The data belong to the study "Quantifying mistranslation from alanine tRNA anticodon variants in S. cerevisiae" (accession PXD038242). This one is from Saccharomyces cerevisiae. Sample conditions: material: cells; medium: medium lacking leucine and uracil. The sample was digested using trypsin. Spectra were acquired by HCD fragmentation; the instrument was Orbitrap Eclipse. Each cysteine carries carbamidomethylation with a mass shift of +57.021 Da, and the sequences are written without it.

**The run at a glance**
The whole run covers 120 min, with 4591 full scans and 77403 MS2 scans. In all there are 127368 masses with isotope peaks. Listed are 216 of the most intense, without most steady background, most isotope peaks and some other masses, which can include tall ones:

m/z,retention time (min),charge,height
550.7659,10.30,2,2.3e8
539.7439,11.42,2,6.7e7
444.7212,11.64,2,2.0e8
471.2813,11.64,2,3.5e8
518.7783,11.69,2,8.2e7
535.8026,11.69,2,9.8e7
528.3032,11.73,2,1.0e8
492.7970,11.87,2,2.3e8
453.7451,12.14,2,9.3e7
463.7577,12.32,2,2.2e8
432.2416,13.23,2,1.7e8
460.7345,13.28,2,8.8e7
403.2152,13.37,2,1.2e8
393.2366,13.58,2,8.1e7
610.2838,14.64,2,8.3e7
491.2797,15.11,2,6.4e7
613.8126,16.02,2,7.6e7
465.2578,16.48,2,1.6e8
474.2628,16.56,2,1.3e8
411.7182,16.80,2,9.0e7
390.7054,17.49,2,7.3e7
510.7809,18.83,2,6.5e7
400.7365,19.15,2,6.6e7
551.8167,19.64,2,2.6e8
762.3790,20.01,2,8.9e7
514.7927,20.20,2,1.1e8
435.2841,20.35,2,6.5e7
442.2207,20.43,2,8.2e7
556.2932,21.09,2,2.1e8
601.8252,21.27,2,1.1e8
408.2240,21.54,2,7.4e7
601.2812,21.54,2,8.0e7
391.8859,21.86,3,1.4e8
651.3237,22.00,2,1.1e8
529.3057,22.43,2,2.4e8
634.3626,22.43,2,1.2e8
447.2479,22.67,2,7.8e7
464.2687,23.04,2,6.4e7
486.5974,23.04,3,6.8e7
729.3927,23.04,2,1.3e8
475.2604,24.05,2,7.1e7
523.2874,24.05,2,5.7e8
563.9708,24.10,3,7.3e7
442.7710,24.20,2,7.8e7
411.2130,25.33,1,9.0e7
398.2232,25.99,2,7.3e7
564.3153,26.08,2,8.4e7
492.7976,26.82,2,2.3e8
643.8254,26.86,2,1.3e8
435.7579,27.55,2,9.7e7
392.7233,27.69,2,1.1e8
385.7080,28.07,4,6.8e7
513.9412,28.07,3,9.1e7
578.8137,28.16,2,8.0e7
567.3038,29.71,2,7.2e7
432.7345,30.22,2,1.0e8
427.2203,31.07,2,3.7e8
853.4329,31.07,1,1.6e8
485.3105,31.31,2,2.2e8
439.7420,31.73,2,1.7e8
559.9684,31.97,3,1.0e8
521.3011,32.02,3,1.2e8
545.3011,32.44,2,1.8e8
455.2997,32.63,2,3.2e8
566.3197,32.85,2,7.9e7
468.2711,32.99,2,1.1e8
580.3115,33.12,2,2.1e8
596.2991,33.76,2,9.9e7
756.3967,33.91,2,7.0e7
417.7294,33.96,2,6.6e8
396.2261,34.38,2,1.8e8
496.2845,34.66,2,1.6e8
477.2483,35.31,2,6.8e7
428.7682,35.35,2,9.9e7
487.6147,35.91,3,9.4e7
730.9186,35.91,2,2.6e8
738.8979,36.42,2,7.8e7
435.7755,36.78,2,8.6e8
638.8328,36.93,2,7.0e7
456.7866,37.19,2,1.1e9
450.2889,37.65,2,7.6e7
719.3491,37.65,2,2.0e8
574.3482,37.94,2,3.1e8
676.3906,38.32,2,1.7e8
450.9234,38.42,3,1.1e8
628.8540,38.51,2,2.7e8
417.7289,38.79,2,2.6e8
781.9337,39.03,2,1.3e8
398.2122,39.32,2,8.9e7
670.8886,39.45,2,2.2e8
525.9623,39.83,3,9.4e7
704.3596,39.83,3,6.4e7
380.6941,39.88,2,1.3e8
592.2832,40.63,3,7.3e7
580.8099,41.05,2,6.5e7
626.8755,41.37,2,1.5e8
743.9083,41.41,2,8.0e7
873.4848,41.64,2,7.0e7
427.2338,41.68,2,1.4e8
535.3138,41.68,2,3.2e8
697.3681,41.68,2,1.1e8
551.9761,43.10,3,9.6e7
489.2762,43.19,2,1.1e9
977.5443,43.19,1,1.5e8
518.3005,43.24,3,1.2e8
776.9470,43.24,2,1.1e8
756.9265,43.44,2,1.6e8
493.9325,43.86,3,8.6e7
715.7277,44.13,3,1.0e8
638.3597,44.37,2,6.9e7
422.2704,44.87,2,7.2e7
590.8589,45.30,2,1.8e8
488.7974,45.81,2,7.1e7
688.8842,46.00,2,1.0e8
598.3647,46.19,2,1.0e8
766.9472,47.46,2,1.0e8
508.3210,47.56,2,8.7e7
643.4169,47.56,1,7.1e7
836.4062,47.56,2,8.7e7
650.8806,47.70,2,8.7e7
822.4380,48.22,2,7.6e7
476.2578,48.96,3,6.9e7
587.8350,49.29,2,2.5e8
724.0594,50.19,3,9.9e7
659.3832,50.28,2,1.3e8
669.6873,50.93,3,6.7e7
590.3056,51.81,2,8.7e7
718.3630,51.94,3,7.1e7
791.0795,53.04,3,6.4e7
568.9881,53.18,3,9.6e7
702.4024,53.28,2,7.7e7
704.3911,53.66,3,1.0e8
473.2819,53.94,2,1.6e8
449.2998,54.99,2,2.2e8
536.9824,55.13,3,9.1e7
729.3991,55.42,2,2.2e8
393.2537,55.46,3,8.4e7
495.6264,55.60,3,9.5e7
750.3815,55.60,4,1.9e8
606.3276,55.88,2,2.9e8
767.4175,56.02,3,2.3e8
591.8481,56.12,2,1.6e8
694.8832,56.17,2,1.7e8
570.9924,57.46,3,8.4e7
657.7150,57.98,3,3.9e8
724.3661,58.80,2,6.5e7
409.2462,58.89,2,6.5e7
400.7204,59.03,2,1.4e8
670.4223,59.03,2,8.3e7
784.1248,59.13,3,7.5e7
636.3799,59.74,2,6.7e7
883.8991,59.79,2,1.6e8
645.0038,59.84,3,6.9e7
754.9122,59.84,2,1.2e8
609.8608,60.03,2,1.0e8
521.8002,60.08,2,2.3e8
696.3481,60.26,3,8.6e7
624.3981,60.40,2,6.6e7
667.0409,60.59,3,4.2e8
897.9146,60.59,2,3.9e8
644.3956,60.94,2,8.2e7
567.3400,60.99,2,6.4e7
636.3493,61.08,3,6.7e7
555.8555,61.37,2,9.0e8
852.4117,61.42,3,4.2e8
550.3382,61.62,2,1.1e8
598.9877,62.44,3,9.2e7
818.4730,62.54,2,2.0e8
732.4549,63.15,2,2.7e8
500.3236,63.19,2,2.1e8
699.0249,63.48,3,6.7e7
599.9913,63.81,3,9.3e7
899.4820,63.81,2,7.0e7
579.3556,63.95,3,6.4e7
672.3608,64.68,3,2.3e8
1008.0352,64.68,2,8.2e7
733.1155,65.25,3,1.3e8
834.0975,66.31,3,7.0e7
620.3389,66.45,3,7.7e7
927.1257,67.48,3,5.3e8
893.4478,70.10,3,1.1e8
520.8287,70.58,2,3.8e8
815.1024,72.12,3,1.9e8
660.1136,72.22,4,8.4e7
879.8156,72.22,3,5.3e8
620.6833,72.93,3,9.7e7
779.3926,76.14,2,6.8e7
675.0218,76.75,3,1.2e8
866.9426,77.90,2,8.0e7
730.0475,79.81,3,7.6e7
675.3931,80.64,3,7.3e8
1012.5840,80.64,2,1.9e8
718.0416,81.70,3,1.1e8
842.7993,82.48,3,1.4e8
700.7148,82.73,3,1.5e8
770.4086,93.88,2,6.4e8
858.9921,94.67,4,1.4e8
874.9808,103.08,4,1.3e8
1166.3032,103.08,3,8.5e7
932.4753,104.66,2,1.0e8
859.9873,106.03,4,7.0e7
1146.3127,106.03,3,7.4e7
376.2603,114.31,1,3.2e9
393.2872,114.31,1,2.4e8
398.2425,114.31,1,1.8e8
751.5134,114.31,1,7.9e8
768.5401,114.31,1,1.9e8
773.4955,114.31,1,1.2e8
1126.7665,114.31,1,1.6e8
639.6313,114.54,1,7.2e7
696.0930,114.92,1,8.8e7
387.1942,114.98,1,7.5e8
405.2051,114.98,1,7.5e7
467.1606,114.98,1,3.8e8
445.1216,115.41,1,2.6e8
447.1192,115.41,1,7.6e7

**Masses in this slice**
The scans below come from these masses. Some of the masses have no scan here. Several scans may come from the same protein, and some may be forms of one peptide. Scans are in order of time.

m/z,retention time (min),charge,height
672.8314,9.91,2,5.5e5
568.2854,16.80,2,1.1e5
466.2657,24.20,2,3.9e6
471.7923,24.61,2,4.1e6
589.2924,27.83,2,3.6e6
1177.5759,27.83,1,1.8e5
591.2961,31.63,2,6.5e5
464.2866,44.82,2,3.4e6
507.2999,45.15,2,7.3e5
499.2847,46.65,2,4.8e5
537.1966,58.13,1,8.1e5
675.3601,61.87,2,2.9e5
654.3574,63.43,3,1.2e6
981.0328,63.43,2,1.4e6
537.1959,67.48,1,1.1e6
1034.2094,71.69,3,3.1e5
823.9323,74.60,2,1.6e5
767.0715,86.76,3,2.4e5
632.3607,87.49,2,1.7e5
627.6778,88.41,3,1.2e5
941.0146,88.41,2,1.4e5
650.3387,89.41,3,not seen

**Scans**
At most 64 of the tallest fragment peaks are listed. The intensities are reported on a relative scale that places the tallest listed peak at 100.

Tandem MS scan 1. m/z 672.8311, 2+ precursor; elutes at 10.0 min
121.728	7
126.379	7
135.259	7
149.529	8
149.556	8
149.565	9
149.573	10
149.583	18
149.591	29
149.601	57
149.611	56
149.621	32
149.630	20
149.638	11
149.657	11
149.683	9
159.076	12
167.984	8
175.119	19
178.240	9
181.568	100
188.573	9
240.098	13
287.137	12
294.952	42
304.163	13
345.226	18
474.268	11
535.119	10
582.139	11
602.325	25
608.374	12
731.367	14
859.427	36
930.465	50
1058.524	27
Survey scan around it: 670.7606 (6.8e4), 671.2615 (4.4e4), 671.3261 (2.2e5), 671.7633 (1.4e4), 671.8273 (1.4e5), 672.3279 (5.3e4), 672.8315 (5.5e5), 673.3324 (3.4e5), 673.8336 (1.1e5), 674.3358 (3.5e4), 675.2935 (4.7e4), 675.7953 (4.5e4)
Matched peaks:
ion	m/z
y1 +R	175.119
y2 +K[+42.0106]	345.226
y3 +E	474.268
y4 +Q	602.325
y5 +E	731.367
y6 +Q	859.427
y7 +A	930.465
y8 +Q	1058.524
b2 +SA	159.076
b3 +Q	287.137
Rank 1: SAQQAQEQEK[+42.0106]R, probability 99%

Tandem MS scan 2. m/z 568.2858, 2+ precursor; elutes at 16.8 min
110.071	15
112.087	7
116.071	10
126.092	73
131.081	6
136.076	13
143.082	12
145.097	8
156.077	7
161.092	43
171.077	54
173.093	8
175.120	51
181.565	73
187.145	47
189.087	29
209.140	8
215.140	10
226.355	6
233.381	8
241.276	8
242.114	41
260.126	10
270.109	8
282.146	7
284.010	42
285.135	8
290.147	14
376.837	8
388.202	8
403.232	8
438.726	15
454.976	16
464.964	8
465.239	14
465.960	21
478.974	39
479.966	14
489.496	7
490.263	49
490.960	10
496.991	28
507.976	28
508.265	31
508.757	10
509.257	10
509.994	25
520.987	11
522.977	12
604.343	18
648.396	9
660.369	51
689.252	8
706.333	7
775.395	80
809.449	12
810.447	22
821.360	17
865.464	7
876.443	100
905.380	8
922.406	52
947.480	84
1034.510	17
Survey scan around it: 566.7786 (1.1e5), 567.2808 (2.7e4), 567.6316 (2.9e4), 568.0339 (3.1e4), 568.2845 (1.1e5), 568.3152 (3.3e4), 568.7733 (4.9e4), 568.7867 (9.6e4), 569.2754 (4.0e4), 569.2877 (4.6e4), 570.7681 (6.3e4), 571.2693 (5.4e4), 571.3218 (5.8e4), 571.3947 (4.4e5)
Matched peaks:
ion	m/z
y1 +R	175.120
y2 +D	290.147
y3 +I	403.232
y4 +S	490.263
y5 +K[+42.0106]	660.369
y6 +D	775.395
y6++	388.202
y7 +T	876.443
y7++	438.726
y8 +A	947.480
y9 +S	1034.510
b2 +TS	189.087
b3 +A	260.126
y8-H2O++	465.239
y9-H2O++	508.757
b2-H2O	171.077
b3-H2O	242.114
a2	161.092
internal-AT-CO	145.097
internal-AT	173.093
imm R-NH3	112.087
imm K(ac)-NH3	126.092
y9-H2O++ isotope	509.257
Rank 1: TSATDK[+42.0106]SIDR, probability 99%

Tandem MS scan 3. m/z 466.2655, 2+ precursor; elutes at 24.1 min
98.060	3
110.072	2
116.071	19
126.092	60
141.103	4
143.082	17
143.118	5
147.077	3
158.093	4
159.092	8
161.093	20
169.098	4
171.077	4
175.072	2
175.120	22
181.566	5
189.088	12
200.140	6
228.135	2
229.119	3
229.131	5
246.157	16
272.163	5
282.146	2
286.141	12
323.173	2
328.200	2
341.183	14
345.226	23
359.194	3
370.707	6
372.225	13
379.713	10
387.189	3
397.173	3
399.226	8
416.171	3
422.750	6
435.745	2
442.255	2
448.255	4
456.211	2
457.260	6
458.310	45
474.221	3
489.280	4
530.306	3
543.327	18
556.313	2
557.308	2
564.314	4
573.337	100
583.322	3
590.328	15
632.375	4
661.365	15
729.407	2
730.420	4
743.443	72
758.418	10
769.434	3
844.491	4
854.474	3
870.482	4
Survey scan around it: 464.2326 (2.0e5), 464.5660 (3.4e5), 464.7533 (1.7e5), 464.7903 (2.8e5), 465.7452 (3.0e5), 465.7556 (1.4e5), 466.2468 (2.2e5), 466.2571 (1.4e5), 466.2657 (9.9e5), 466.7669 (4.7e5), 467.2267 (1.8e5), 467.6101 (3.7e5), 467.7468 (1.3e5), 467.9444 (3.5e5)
Matched peaks:
ion	m/z
y1 +R	175.120
y2 +A	246.157
y3 +V	345.226
y4 +L	458.310
y5 +D	573.337
y6 +K[+42.0106]	743.443
y6++	372.225
y7 +T	844.491
y7++	422.750
b2 +ST	189.088
b3 +K[+42.0106]	359.194
b4 +D	474.221
y1-NH3	158.093
y2-NH3	229.131
y3-NH3	328.200
y5-NH3	556.313
b2-H2O	171.077
b3-H2O	341.183
b4-H2O	456.211
a2	161.093
parent-H2O++	457.260
internal-DL	229.119
internal-TK[+42.0106]	272.163
internal-K[+42.0106]D	286.141
internal-TK[+42.0106]D	387.189
internal-K[+42.0106]DL	399.226
imm K(ac)-NH3	126.092
imm K(ac)	143.118
Rank 1: STK[+42.0106]DLVAR, probability 99%

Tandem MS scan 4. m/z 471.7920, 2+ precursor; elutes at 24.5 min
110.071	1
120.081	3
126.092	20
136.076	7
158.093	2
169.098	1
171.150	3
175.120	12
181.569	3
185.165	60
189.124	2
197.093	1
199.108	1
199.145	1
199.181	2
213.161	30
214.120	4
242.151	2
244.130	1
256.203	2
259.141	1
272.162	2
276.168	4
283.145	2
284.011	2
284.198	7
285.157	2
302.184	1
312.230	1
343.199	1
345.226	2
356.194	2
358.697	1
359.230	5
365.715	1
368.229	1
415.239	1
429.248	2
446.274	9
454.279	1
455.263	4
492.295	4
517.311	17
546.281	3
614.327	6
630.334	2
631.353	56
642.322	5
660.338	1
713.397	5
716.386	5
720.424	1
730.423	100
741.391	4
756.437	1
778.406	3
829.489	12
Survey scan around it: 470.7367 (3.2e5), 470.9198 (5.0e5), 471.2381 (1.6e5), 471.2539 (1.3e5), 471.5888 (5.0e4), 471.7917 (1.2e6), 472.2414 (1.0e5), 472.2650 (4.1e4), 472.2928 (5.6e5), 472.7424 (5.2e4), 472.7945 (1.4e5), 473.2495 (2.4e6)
Matched peaks:
ion	m/z
y1 +R	175.120
y2 +T	276.168
y3 +K[+42.0106]	446.274
y4 +A	517.311
y5 +N	631.353
y6 +V	730.423
y6++	365.715
y7 +V	829.489
b2 +LV	213.161
b3 +V	312.230
y1-NH3	158.093
y2-NH3	259.141
y3-NH3	429.248
y5-NH3	614.327
y6-NH3	713.397
a2	185.165
internal-VV-CO	171.150
internal-VV	199.145
internal-VN	214.120
internal-AK[+42.0106]	242.151
internal-K[+42.0106]T	272.162
internal-VNA	285.157
internal-AK[+42.0106]T	343.199
internal-NAK[+42.0106]	356.194
internal-VNAK[+42.0106]	455.263
imm K(ac)-NH3	126.092
Rank 1: LVVNAK[+42.0106]TR, probability 99%

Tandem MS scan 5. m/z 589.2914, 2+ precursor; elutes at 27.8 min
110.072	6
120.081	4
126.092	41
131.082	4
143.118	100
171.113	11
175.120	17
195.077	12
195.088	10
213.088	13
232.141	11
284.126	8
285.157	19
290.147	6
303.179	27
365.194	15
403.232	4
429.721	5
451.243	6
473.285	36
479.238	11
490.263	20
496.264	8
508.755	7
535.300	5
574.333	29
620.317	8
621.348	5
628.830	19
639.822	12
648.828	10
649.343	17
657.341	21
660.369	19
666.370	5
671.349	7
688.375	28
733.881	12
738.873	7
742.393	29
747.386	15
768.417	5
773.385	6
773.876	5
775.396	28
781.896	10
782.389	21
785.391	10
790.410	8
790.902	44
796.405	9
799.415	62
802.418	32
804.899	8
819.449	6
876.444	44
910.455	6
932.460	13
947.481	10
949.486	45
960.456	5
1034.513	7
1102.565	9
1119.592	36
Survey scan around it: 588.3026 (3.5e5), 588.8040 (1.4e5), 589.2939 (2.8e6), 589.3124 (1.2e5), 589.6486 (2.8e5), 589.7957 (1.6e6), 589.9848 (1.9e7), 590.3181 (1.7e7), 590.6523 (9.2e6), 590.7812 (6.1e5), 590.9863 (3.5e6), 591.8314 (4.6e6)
Compared with scan 2, the neutral mass is about 42.01 Da heavier. The peaks in common include that scan's y2, y3, y4, y5, y6, y7, y8 and y9.
Matched peaks:
ion	m/z
y1 +R	175.120
y2 +D	290.147
y3 +I	403.232
y4 +S	490.263
y5 +K[+42.0106]	660.369
y6 +D	775.396
y7 +T	876.444
y8 +A	947.481
y9 +S	1034.513
y7-H2O++	429.721
y9-H2O++	508.755
b2-H2O	213.088
b3-H2O	284.126
imm K(ac)-NH3	126.092
imm K(ac)	143.118
Rank 1: [+42.0106]-TSATDK[+42.0106]SIDR, probability 99%

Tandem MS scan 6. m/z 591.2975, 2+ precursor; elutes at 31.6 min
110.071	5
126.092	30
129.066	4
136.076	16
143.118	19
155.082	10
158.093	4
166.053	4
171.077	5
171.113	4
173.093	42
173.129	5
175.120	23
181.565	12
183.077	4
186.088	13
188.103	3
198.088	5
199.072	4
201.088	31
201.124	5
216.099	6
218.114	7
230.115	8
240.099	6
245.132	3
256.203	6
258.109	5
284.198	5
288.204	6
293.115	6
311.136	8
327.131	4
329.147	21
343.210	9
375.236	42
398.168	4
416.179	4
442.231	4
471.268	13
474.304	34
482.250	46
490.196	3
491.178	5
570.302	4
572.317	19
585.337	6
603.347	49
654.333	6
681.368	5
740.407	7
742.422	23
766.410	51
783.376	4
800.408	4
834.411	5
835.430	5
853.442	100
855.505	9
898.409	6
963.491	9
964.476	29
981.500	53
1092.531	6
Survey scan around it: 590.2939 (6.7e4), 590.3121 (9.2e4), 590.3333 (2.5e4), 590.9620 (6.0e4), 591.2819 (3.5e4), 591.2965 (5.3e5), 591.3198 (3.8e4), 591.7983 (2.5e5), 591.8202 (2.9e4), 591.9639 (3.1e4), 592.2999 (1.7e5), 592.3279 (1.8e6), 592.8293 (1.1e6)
Matched peaks:
ion	m/z
y1 +R	175.120
y2 +I	288.204
y3 +S	375.236
y4 +V	474.304
y5 +E	603.347
y6 +Y	766.410
y7 +S	853.442
y8 +Q	981.500
b2 +AE	201.088
b3 +Q	329.147
b4 +S	416.179
y1-NH3	158.093
y5-H2O	585.337
y7-H2O	835.430
y8-H2O	963.491
y8-NH3	964.476
y8-H2O++	482.250
y9-H2O	1092.531
b2-H2O	183.077
b3-H2O	311.136
b4-H2O	398.168
a2	173.093
internal-SI-CO	173.129
internal-QS-CO	188.103
internal-QS-H2O	198.088
internal-SI	201.124
internal-QS	216.099
internal-EQ-CO	230.115
internal-EQ-H2O	240.099
internal-EQ	258.109
internal-YE	293.115
imm Y	136.076
Rank 1: AEQSYEVSIR, probability 99%

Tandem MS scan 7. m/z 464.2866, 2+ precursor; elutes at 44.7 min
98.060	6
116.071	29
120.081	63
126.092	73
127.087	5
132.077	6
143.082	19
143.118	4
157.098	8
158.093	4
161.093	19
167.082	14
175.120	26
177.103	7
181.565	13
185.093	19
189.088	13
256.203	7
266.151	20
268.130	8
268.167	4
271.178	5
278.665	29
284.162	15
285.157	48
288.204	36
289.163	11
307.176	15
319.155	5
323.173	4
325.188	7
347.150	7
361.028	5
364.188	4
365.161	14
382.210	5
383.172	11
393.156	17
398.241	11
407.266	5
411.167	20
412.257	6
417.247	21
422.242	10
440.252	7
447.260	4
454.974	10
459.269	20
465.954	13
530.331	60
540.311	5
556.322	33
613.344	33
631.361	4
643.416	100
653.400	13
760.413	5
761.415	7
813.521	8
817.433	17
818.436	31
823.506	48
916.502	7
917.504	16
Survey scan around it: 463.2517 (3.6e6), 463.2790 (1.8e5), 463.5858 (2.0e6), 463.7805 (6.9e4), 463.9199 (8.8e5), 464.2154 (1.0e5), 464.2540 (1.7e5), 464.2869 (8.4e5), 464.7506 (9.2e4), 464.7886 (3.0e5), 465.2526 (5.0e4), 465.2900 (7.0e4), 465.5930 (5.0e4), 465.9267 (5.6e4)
Matched peaks:
ion	m/z
y1 +R	175.120
y2 +I	288.204
y3 +E	417.247
y4 +I	530.331
y5 +L	643.416
y6 +K[+42.0106]	813.521
y6++	407.266
b2 +NK[+42.0106]	285.157
b3 +L	398.241
y1-NH3	158.093
y2-NH3	271.178
b2-NH3	268.130
imm K(ac)-NH3	126.092
imm K(ac)	143.118
Rank 1: NK[+42.0106]LIEIR, probability 99%

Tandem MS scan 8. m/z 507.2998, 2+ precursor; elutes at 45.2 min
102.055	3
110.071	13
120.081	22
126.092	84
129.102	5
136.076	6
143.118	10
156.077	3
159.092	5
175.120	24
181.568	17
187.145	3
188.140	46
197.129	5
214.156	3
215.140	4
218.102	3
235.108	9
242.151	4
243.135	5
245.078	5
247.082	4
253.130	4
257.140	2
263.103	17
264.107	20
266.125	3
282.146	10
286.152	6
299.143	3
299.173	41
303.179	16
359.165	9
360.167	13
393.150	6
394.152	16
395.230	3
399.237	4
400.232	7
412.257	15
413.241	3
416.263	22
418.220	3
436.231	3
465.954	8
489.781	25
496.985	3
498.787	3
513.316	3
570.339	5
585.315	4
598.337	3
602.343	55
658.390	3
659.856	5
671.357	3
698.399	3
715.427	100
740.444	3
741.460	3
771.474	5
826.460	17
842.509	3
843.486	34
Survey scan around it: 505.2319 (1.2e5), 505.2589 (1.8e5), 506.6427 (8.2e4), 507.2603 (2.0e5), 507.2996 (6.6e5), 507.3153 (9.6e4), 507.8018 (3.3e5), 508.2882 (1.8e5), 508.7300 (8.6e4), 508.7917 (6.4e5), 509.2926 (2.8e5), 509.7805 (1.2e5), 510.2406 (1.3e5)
Matched peaks:
ion	m/z
y1 +R	175.120
y2 +Q	303.179
y3 +I	416.263
y4 +W	602.343
y5 +L	715.427
y6 +Q	843.486
b2 +K[+42.0106]Q	299.173
b3 +L	412.257
b4 +W	598.337
y2-NH3	286.152
y3-NH3	399.237
y4-NH3	585.315
y5-NH3	698.399
y6-NH3	826.460
b2-NH3	282.146
b3-NH3	395.230
a1	143.118
a4	570.339
parent-NH3++	498.787
internal-QL-CO	214.156
internal-QL	242.151
imm K(ac)-NH3	126.092
imm W	159.092
Rank 1: K[+42.0106]QLWIQR, probability 99%

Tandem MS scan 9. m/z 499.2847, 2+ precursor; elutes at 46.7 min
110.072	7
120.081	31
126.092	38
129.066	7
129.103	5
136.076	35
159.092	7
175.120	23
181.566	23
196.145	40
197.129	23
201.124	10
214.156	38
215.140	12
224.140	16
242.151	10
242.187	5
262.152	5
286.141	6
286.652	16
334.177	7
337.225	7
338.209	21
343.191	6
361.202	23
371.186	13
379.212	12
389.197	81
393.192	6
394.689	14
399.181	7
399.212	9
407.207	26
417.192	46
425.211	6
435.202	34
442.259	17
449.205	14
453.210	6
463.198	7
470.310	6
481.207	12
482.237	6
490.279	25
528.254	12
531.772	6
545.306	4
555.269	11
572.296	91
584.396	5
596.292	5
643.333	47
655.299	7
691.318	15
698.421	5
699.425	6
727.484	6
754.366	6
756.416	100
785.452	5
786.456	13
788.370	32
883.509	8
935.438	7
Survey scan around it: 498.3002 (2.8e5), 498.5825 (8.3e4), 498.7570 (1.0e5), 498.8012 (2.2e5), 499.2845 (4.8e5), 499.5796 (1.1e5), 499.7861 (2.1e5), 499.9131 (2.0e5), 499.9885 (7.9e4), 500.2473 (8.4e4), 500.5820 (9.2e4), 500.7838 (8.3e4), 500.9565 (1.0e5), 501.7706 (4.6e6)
Matched peaks:
ion	m/z
y1 +R	175.120
y2 +W	361.202
y4 +PN	572.296
y4++	286.652
y5 +A	643.333
y6 +L	756.416
b2 +QI	242.151
y2-H2O	343.191
y4-NH3	555.269
b2-H2O	224.140
b3-H2O	337.225
b3-NH3	338.209
a2	214.156
parent-H2O++	490.279
imm W	159.092
Rank 1: QILAPNWR, probability 99%

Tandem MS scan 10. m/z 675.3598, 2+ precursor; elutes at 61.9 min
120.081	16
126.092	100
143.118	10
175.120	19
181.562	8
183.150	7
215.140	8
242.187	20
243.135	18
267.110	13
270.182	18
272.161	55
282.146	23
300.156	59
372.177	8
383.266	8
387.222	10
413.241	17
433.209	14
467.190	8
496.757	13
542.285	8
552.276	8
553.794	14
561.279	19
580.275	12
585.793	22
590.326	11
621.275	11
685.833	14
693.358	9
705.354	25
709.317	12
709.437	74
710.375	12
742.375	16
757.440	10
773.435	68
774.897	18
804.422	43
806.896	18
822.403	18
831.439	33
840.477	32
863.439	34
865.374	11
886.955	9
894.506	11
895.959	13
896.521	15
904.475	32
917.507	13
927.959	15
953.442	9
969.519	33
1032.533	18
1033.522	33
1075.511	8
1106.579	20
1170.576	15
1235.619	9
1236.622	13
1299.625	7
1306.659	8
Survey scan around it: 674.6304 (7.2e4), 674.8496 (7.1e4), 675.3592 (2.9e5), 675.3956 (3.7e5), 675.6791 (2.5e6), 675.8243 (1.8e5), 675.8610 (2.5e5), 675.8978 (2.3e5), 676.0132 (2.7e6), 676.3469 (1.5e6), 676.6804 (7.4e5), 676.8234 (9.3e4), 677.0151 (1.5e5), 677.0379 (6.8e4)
Matched peaks:
ion	m/z
y1 +R	175.120
y5	590.326
y6 +D	705.354
y7 +V	804.422
y8 +I	917.507
y9 +D	1032.533
y11 +GF	1236.622
b4	433.209
b7-H2O	742.375
a2	143.118
imm F	120.081
Rank 1: LGFDIVDQTSVR, probability 99%

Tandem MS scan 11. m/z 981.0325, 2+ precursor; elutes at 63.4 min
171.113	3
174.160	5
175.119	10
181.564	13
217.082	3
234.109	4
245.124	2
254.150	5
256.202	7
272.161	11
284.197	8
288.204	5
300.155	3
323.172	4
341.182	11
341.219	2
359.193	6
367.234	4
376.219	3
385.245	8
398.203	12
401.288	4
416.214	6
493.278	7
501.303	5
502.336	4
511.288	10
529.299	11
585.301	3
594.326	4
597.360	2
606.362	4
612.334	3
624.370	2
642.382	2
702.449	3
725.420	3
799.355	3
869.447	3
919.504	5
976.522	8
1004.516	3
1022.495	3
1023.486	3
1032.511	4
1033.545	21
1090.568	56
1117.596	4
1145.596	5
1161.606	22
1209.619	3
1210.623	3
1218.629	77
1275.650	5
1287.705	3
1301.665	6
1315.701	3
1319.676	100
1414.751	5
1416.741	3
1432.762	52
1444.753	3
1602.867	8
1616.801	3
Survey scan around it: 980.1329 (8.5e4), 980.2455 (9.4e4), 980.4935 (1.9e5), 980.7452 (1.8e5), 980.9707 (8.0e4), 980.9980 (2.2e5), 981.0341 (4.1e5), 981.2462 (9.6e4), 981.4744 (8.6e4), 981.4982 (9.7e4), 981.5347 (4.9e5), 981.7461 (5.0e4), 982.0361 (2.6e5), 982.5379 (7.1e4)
Matched peaks:
ion	m/z
y1 +R	175.119
y2 +L	288.204
y3 +L	401.288
y4 +T	502.336
y6 +SL	702.449
y8 +GC	919.504
y9 +G	976.522
y10 +G	1033.545
y11 +G	1090.568
y12 +A	1161.606
y13 +G	1218.629
y14 +T	1319.676
y15 +L	1432.762
y16 +K[+42.0106]	1602.867
b2 +IG	171.113
b4 +ST	359.193
b5 +K[+42.0106]	529.299
b6 +L	642.382
y14-H2O	1301.665
y15-H2O	1414.751
b4-H2O	341.182
b5-H2O	511.288
b6-H2O	624.370
b7-H2O	725.420
a5	501.303
internal-TK[+42.0106]-H2O	254.150
internal-K[+42.0106]L-CO	256.202
internal-TK[+42.0106]	272.161
internal-K[+42.0106]L	284.197
internal-TK[+42.0106]L-H2O	367.234
internal-TK[+42.0106]L	385.245
internal-GSTK[+42.0106]	416.214
Rank 1: IGSTK[+42.0106]LTGAGGGGCSLTLLR, probability 95%

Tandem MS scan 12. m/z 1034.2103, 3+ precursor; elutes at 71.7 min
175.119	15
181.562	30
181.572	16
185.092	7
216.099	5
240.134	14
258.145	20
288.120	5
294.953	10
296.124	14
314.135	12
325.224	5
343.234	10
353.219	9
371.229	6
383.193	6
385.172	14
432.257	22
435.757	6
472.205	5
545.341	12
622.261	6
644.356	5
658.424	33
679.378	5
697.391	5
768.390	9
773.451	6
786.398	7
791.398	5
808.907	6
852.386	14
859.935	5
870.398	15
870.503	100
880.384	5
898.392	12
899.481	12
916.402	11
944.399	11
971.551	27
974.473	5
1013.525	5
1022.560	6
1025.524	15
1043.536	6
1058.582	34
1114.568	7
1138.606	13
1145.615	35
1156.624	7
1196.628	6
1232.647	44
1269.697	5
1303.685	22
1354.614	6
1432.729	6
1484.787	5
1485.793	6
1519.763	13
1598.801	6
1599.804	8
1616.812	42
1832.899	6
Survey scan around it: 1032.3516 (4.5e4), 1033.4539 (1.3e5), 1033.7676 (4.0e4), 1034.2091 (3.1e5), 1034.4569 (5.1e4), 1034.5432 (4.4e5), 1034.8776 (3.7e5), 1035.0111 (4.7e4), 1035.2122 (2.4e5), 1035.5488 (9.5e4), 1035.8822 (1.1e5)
Matched peaks:
ion	m/z
y1 +R	175.119
y3 +SK[+42.0106]	432.257
y4 +L	545.341
y5 +L	658.424
y6 +D	773.451
y7 +P	870.503
y7++	435.757
y8 +T	971.551
y9 +S	1058.582
y10 +S	1145.615
y11 +S	1232.647
y12 +A	1303.685
y13 +E	1432.729
y14 +S	1519.763
y15 +P	1616.812
y15++	808.907
b3 +LGS	258.145
b4 +L	371.229
b8	697.391
b12	1043.536
b13 +L	1156.624
b14 +I	1269.697
b16 +NT	1484.787
y15-H2O	1598.801
b3-H2O	240.134
b4-H2O	353.219
b8-H2O	679.378
b12-H2O	1025.524
b13-H2O	1138.606
a4	343.234
internal-PS	185.092
internal-NT	216.099
internal-SEA	288.120
internal-PSE-H2O	296.124
internal-PSE	314.135
internal-PSEA	385.172
internal-PSEAS	472.205
b16 isotope	1485.793
y15-H2O isotope	1599.804
Rank 1: LGSLPASAGSTTLINTPSEASSSTPDLLSK[+42.0106]R, probability 99%

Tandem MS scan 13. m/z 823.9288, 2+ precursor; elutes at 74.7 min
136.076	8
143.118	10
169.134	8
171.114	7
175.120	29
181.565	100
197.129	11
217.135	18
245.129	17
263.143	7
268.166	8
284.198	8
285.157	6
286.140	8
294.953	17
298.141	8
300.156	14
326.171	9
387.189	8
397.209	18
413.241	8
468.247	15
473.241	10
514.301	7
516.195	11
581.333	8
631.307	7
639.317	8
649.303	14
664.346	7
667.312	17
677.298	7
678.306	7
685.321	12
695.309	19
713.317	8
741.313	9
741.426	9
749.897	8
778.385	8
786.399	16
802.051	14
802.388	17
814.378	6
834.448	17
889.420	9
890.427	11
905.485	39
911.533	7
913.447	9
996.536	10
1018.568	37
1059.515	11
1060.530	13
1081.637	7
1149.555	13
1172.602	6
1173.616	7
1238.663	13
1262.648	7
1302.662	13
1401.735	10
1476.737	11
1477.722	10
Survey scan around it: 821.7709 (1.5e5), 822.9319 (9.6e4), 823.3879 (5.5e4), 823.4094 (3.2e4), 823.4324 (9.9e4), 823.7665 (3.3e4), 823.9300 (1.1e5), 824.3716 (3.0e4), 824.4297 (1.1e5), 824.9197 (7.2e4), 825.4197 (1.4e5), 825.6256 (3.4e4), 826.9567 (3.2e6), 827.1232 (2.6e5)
Matched peaks:
ion	m/z
y1 +R	175.120
y5	664.346
y6 +K[+42.0106]	834.448
y7 +A	905.485
y8 +L	1018.568
y12	1476.737
b2 +VA	171.114
b3 +D	286.140
b5 +DD	516.195
a2	143.118
internal-DILA	413.241
Rank 1: VADDDILAK[+42.0106]NLFDR, probability 95%

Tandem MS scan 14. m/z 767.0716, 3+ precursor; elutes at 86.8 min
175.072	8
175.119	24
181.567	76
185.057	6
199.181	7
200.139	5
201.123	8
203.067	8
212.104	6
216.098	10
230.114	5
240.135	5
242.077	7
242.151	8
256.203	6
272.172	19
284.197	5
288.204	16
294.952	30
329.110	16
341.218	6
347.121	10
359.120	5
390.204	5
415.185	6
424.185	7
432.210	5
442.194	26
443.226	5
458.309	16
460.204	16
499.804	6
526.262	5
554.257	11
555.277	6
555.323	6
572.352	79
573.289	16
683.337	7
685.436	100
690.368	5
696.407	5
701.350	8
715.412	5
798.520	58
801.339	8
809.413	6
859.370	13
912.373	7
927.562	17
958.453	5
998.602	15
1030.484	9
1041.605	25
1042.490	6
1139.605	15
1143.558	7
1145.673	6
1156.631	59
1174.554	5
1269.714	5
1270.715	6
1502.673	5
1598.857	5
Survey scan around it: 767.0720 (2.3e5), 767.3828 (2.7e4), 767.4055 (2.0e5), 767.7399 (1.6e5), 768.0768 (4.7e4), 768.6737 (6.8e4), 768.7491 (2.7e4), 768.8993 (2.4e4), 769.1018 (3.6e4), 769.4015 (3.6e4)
Matched peaks:
ion	m/z
y1 +R	175.119
y2 +L	288.204
y3 +K[+42.0106]	458.309
y4 +N	572.352
y5 +L	685.436
y6 +L	798.520
y7 +E	927.562
y8 +N	1041.605
y9 +D	1156.631
y10 +I	1269.714
y13 +TNN	1598.857
b2 +DS	203.067
b4 +GS	347.121
b5 +L	460.204
b6 +L	573.289
b7 +Q	701.350
b10 +TNN	1030.484
b11 +I	1143.558
y4-NH3	555.323
y9-NH3	1139.605
b2-H2O	185.057
b3-H2O	242.077
b4-H2O	329.110
b5-H2O	442.194
b6-H2O	555.277
b7-H2O	683.337
a2	175.072
a5	432.210
internal-SL	201.123
internal-QT-H2O	212.104
internal-TN	216.098
internal-QT	230.114
internal-LQ	242.151
internal-K[+42.0106]L-CO	256.203
internal-K[+42.0106]L	284.197
internal-LLN	341.218
internal-DNE	359.120
internal-TNNI	443.226
y10 isotope	1270.715
Rank 1: DSGSLLQTNNIDNELLNK[+42.0106]LR, probability 99%

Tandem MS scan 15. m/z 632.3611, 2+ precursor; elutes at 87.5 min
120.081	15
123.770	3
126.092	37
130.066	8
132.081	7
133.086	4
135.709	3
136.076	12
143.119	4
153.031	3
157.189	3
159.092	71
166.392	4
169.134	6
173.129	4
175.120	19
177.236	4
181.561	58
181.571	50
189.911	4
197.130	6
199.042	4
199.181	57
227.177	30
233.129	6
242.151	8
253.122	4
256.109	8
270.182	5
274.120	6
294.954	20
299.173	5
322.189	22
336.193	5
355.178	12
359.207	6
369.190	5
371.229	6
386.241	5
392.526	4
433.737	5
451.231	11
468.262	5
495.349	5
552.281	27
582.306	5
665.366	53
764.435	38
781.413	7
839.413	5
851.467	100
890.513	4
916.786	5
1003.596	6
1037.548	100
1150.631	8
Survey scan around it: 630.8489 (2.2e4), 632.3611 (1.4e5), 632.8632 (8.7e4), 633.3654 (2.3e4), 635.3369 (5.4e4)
Matched peaks:
ion	m/z
y1 +R	175.120
y2 +F	322.189
y3 +E	451.231
y4 +T	552.281
y5 +L	665.366
y6 +V	764.435
y7 +S	851.467
y8 +W	1037.548
y9 +L	1150.631
b2 +IL	227.177
a2	199.181
internal-WS-H2O	256.109
internal-WS	274.120
imm F	120.081
imm W	159.092
Rank 1: ILWSVLTEFR, probability 99%

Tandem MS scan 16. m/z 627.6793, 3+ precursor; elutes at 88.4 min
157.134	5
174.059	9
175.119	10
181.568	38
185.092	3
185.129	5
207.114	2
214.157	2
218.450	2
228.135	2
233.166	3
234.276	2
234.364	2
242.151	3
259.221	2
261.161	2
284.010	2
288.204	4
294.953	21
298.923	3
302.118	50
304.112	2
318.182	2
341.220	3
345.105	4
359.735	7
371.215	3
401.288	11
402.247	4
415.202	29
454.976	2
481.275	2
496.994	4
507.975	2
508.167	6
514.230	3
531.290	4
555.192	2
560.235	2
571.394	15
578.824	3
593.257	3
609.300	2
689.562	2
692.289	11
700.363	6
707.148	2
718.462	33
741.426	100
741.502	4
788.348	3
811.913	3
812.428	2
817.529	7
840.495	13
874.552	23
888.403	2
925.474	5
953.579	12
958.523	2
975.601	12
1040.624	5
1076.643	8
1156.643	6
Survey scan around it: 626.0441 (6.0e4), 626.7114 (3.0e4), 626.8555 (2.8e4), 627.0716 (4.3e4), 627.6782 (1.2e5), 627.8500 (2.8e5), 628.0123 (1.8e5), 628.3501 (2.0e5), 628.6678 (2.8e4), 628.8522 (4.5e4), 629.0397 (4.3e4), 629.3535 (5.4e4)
Matched peaks:
ion	m/z
y1 +R	175.119
y2 +L	288.204
y3 +I	401.288
y4 +K[+42.0106]	571.394
y5 +F	718.462
y5++	359.735
y6 +V	817.529
y7 +G	874.552
y8 +T	975.601
y9 +T	1076.643
b2 +LA	185.129
b6	692.289
b5-NH3	560.235
b7-NH3	788.348
b8-H2O	888.403
a2	157.134
internal-NDD	345.105
internal-YNDD	508.167
Rank 1: LAYNDDITTGVFK[+42.0106]ILR, probability 99%

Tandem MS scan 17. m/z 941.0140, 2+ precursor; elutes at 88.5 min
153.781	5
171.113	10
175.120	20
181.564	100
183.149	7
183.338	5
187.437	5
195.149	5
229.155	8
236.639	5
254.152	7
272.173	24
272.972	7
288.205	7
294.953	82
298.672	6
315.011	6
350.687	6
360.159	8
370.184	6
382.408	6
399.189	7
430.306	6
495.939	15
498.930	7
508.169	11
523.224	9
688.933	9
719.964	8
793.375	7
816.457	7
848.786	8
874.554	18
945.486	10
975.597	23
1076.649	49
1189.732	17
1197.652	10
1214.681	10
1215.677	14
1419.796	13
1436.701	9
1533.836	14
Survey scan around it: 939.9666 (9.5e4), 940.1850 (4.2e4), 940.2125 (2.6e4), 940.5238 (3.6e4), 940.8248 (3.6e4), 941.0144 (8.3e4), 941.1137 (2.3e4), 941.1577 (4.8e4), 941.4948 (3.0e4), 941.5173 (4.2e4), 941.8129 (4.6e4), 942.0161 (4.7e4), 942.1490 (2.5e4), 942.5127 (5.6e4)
The same neutral mass as scan 16, in a different charge state and at about the same time. Recurring here: that scan's y1, y2, y7, y8 and y9.
Matched peaks:
ion	m/z
y1 +R	175.120
y2 +L	288.205
y7	874.554
y8 +T	975.597
y9 +T	1076.649
y10 +I	1189.732
y12 +DD	1419.796
y13 +N	1533.836
internal-YNDD	508.169
Rank 1: LAYNDDITTGVFK[+42.0106]ILR, probability 99%

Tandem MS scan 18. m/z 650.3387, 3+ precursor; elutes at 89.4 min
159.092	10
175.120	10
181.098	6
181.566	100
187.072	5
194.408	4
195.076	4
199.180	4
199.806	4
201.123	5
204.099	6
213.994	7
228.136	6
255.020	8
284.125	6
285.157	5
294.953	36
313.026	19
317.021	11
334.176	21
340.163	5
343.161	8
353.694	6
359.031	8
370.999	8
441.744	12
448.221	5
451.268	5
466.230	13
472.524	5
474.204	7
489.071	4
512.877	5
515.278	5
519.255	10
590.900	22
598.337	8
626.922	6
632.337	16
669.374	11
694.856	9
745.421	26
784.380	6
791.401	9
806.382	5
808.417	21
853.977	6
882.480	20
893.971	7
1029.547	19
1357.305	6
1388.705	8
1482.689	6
Matched peaks:
ion	m/z
y1 +R	175.120
y4 +NTE	519.255
y5 +L	632.337
y6 +L	745.421
y7 +H	882.480
y7++	441.744
y8 +F	1029.547
y8++	515.278
y11 +DMI	1388.705
y11++	694.856
y13++ +NL	808.417
b2 +YK[+42.0106]	334.176
b3 +N	448.221
internal-NLD	343.161
internal-NLDM	474.204
Rank 1: YK[+42.0106]NLDMIFHLLNTER, probability 98%

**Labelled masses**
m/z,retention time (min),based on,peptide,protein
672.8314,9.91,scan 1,SAQQAQEQEK[+42.0106]R,APL3
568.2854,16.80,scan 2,TSATDK[+42.0106]SIDR,LAG1
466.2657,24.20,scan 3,STK[+42.0106]DLVAR,ERG12
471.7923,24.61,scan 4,LVVNAK[+42.0106]TR,LAG1
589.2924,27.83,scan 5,[+42.0106]-TSATDK[+42.0106]SIDR,LAG1
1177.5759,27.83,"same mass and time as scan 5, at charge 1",[+42.0106]-TSATDK[+42.0106]SIDR,LAG1
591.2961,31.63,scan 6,AEQSYEVSIR,APL3
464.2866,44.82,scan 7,NK[+42.0106]LIEIR,MDM38
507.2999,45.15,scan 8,K[+42.0106]QLWIQR,APL3
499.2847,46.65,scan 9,QILAPNWR,APL3
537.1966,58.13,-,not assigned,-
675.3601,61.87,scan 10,LGFDIVDQTSVR,APL3
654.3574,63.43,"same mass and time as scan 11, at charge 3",IGSTK[+42.0106]LTGAGGGGCSLTLLR,ERG12
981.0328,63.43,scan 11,IGSTK[+42.0106]LTGAGGGGCSLTLLR,ERG12
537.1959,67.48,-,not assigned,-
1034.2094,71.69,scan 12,LGSLPASAGSTTLINTPSEASSSTPDLLSK[+42.0106]R,APL3
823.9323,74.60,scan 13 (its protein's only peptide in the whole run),VADDDILAK[+42.0106]NLFDR,CCM1 (rests on one peptide)
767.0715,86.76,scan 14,DSGSLLQTNNIDNELLNK[+42.0106]LR,APL3
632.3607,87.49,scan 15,ILWSVLTEFR,LAG1
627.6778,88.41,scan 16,LAYNDDITTGVFK[+42.0106]ILR,APL3
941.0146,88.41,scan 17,LAYNDDITTGVFK[+42.0106]ILR,APL3
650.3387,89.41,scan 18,YK[+42.0106]NLDMIFHLLNTER,APL3

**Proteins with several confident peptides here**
- Scans 1, 6, 8, 9, 10, 12, 14, 16, 17 and 18: 9 peptides of AP-2 complex subunit alpha (APL3, P38065). These scans cover residues 31-41, 169-184, 218-224, 317-336, 423-437, 678-708, 751-758, 846-855 and 957-968 of its 1025 residues.
- Scans 2, 4, 5 and 15: 3 peptides of Ceramide synthase LAG1 (LAG1, P38703). These scans cover residues 2-19 and 325-334 of its 411 residues.
- Scans 3 and 11: 2 peptides of Mevalonate kinase (ERG12, P07277). These scans cover residues 249-256 and 344-363 of its 443 residues.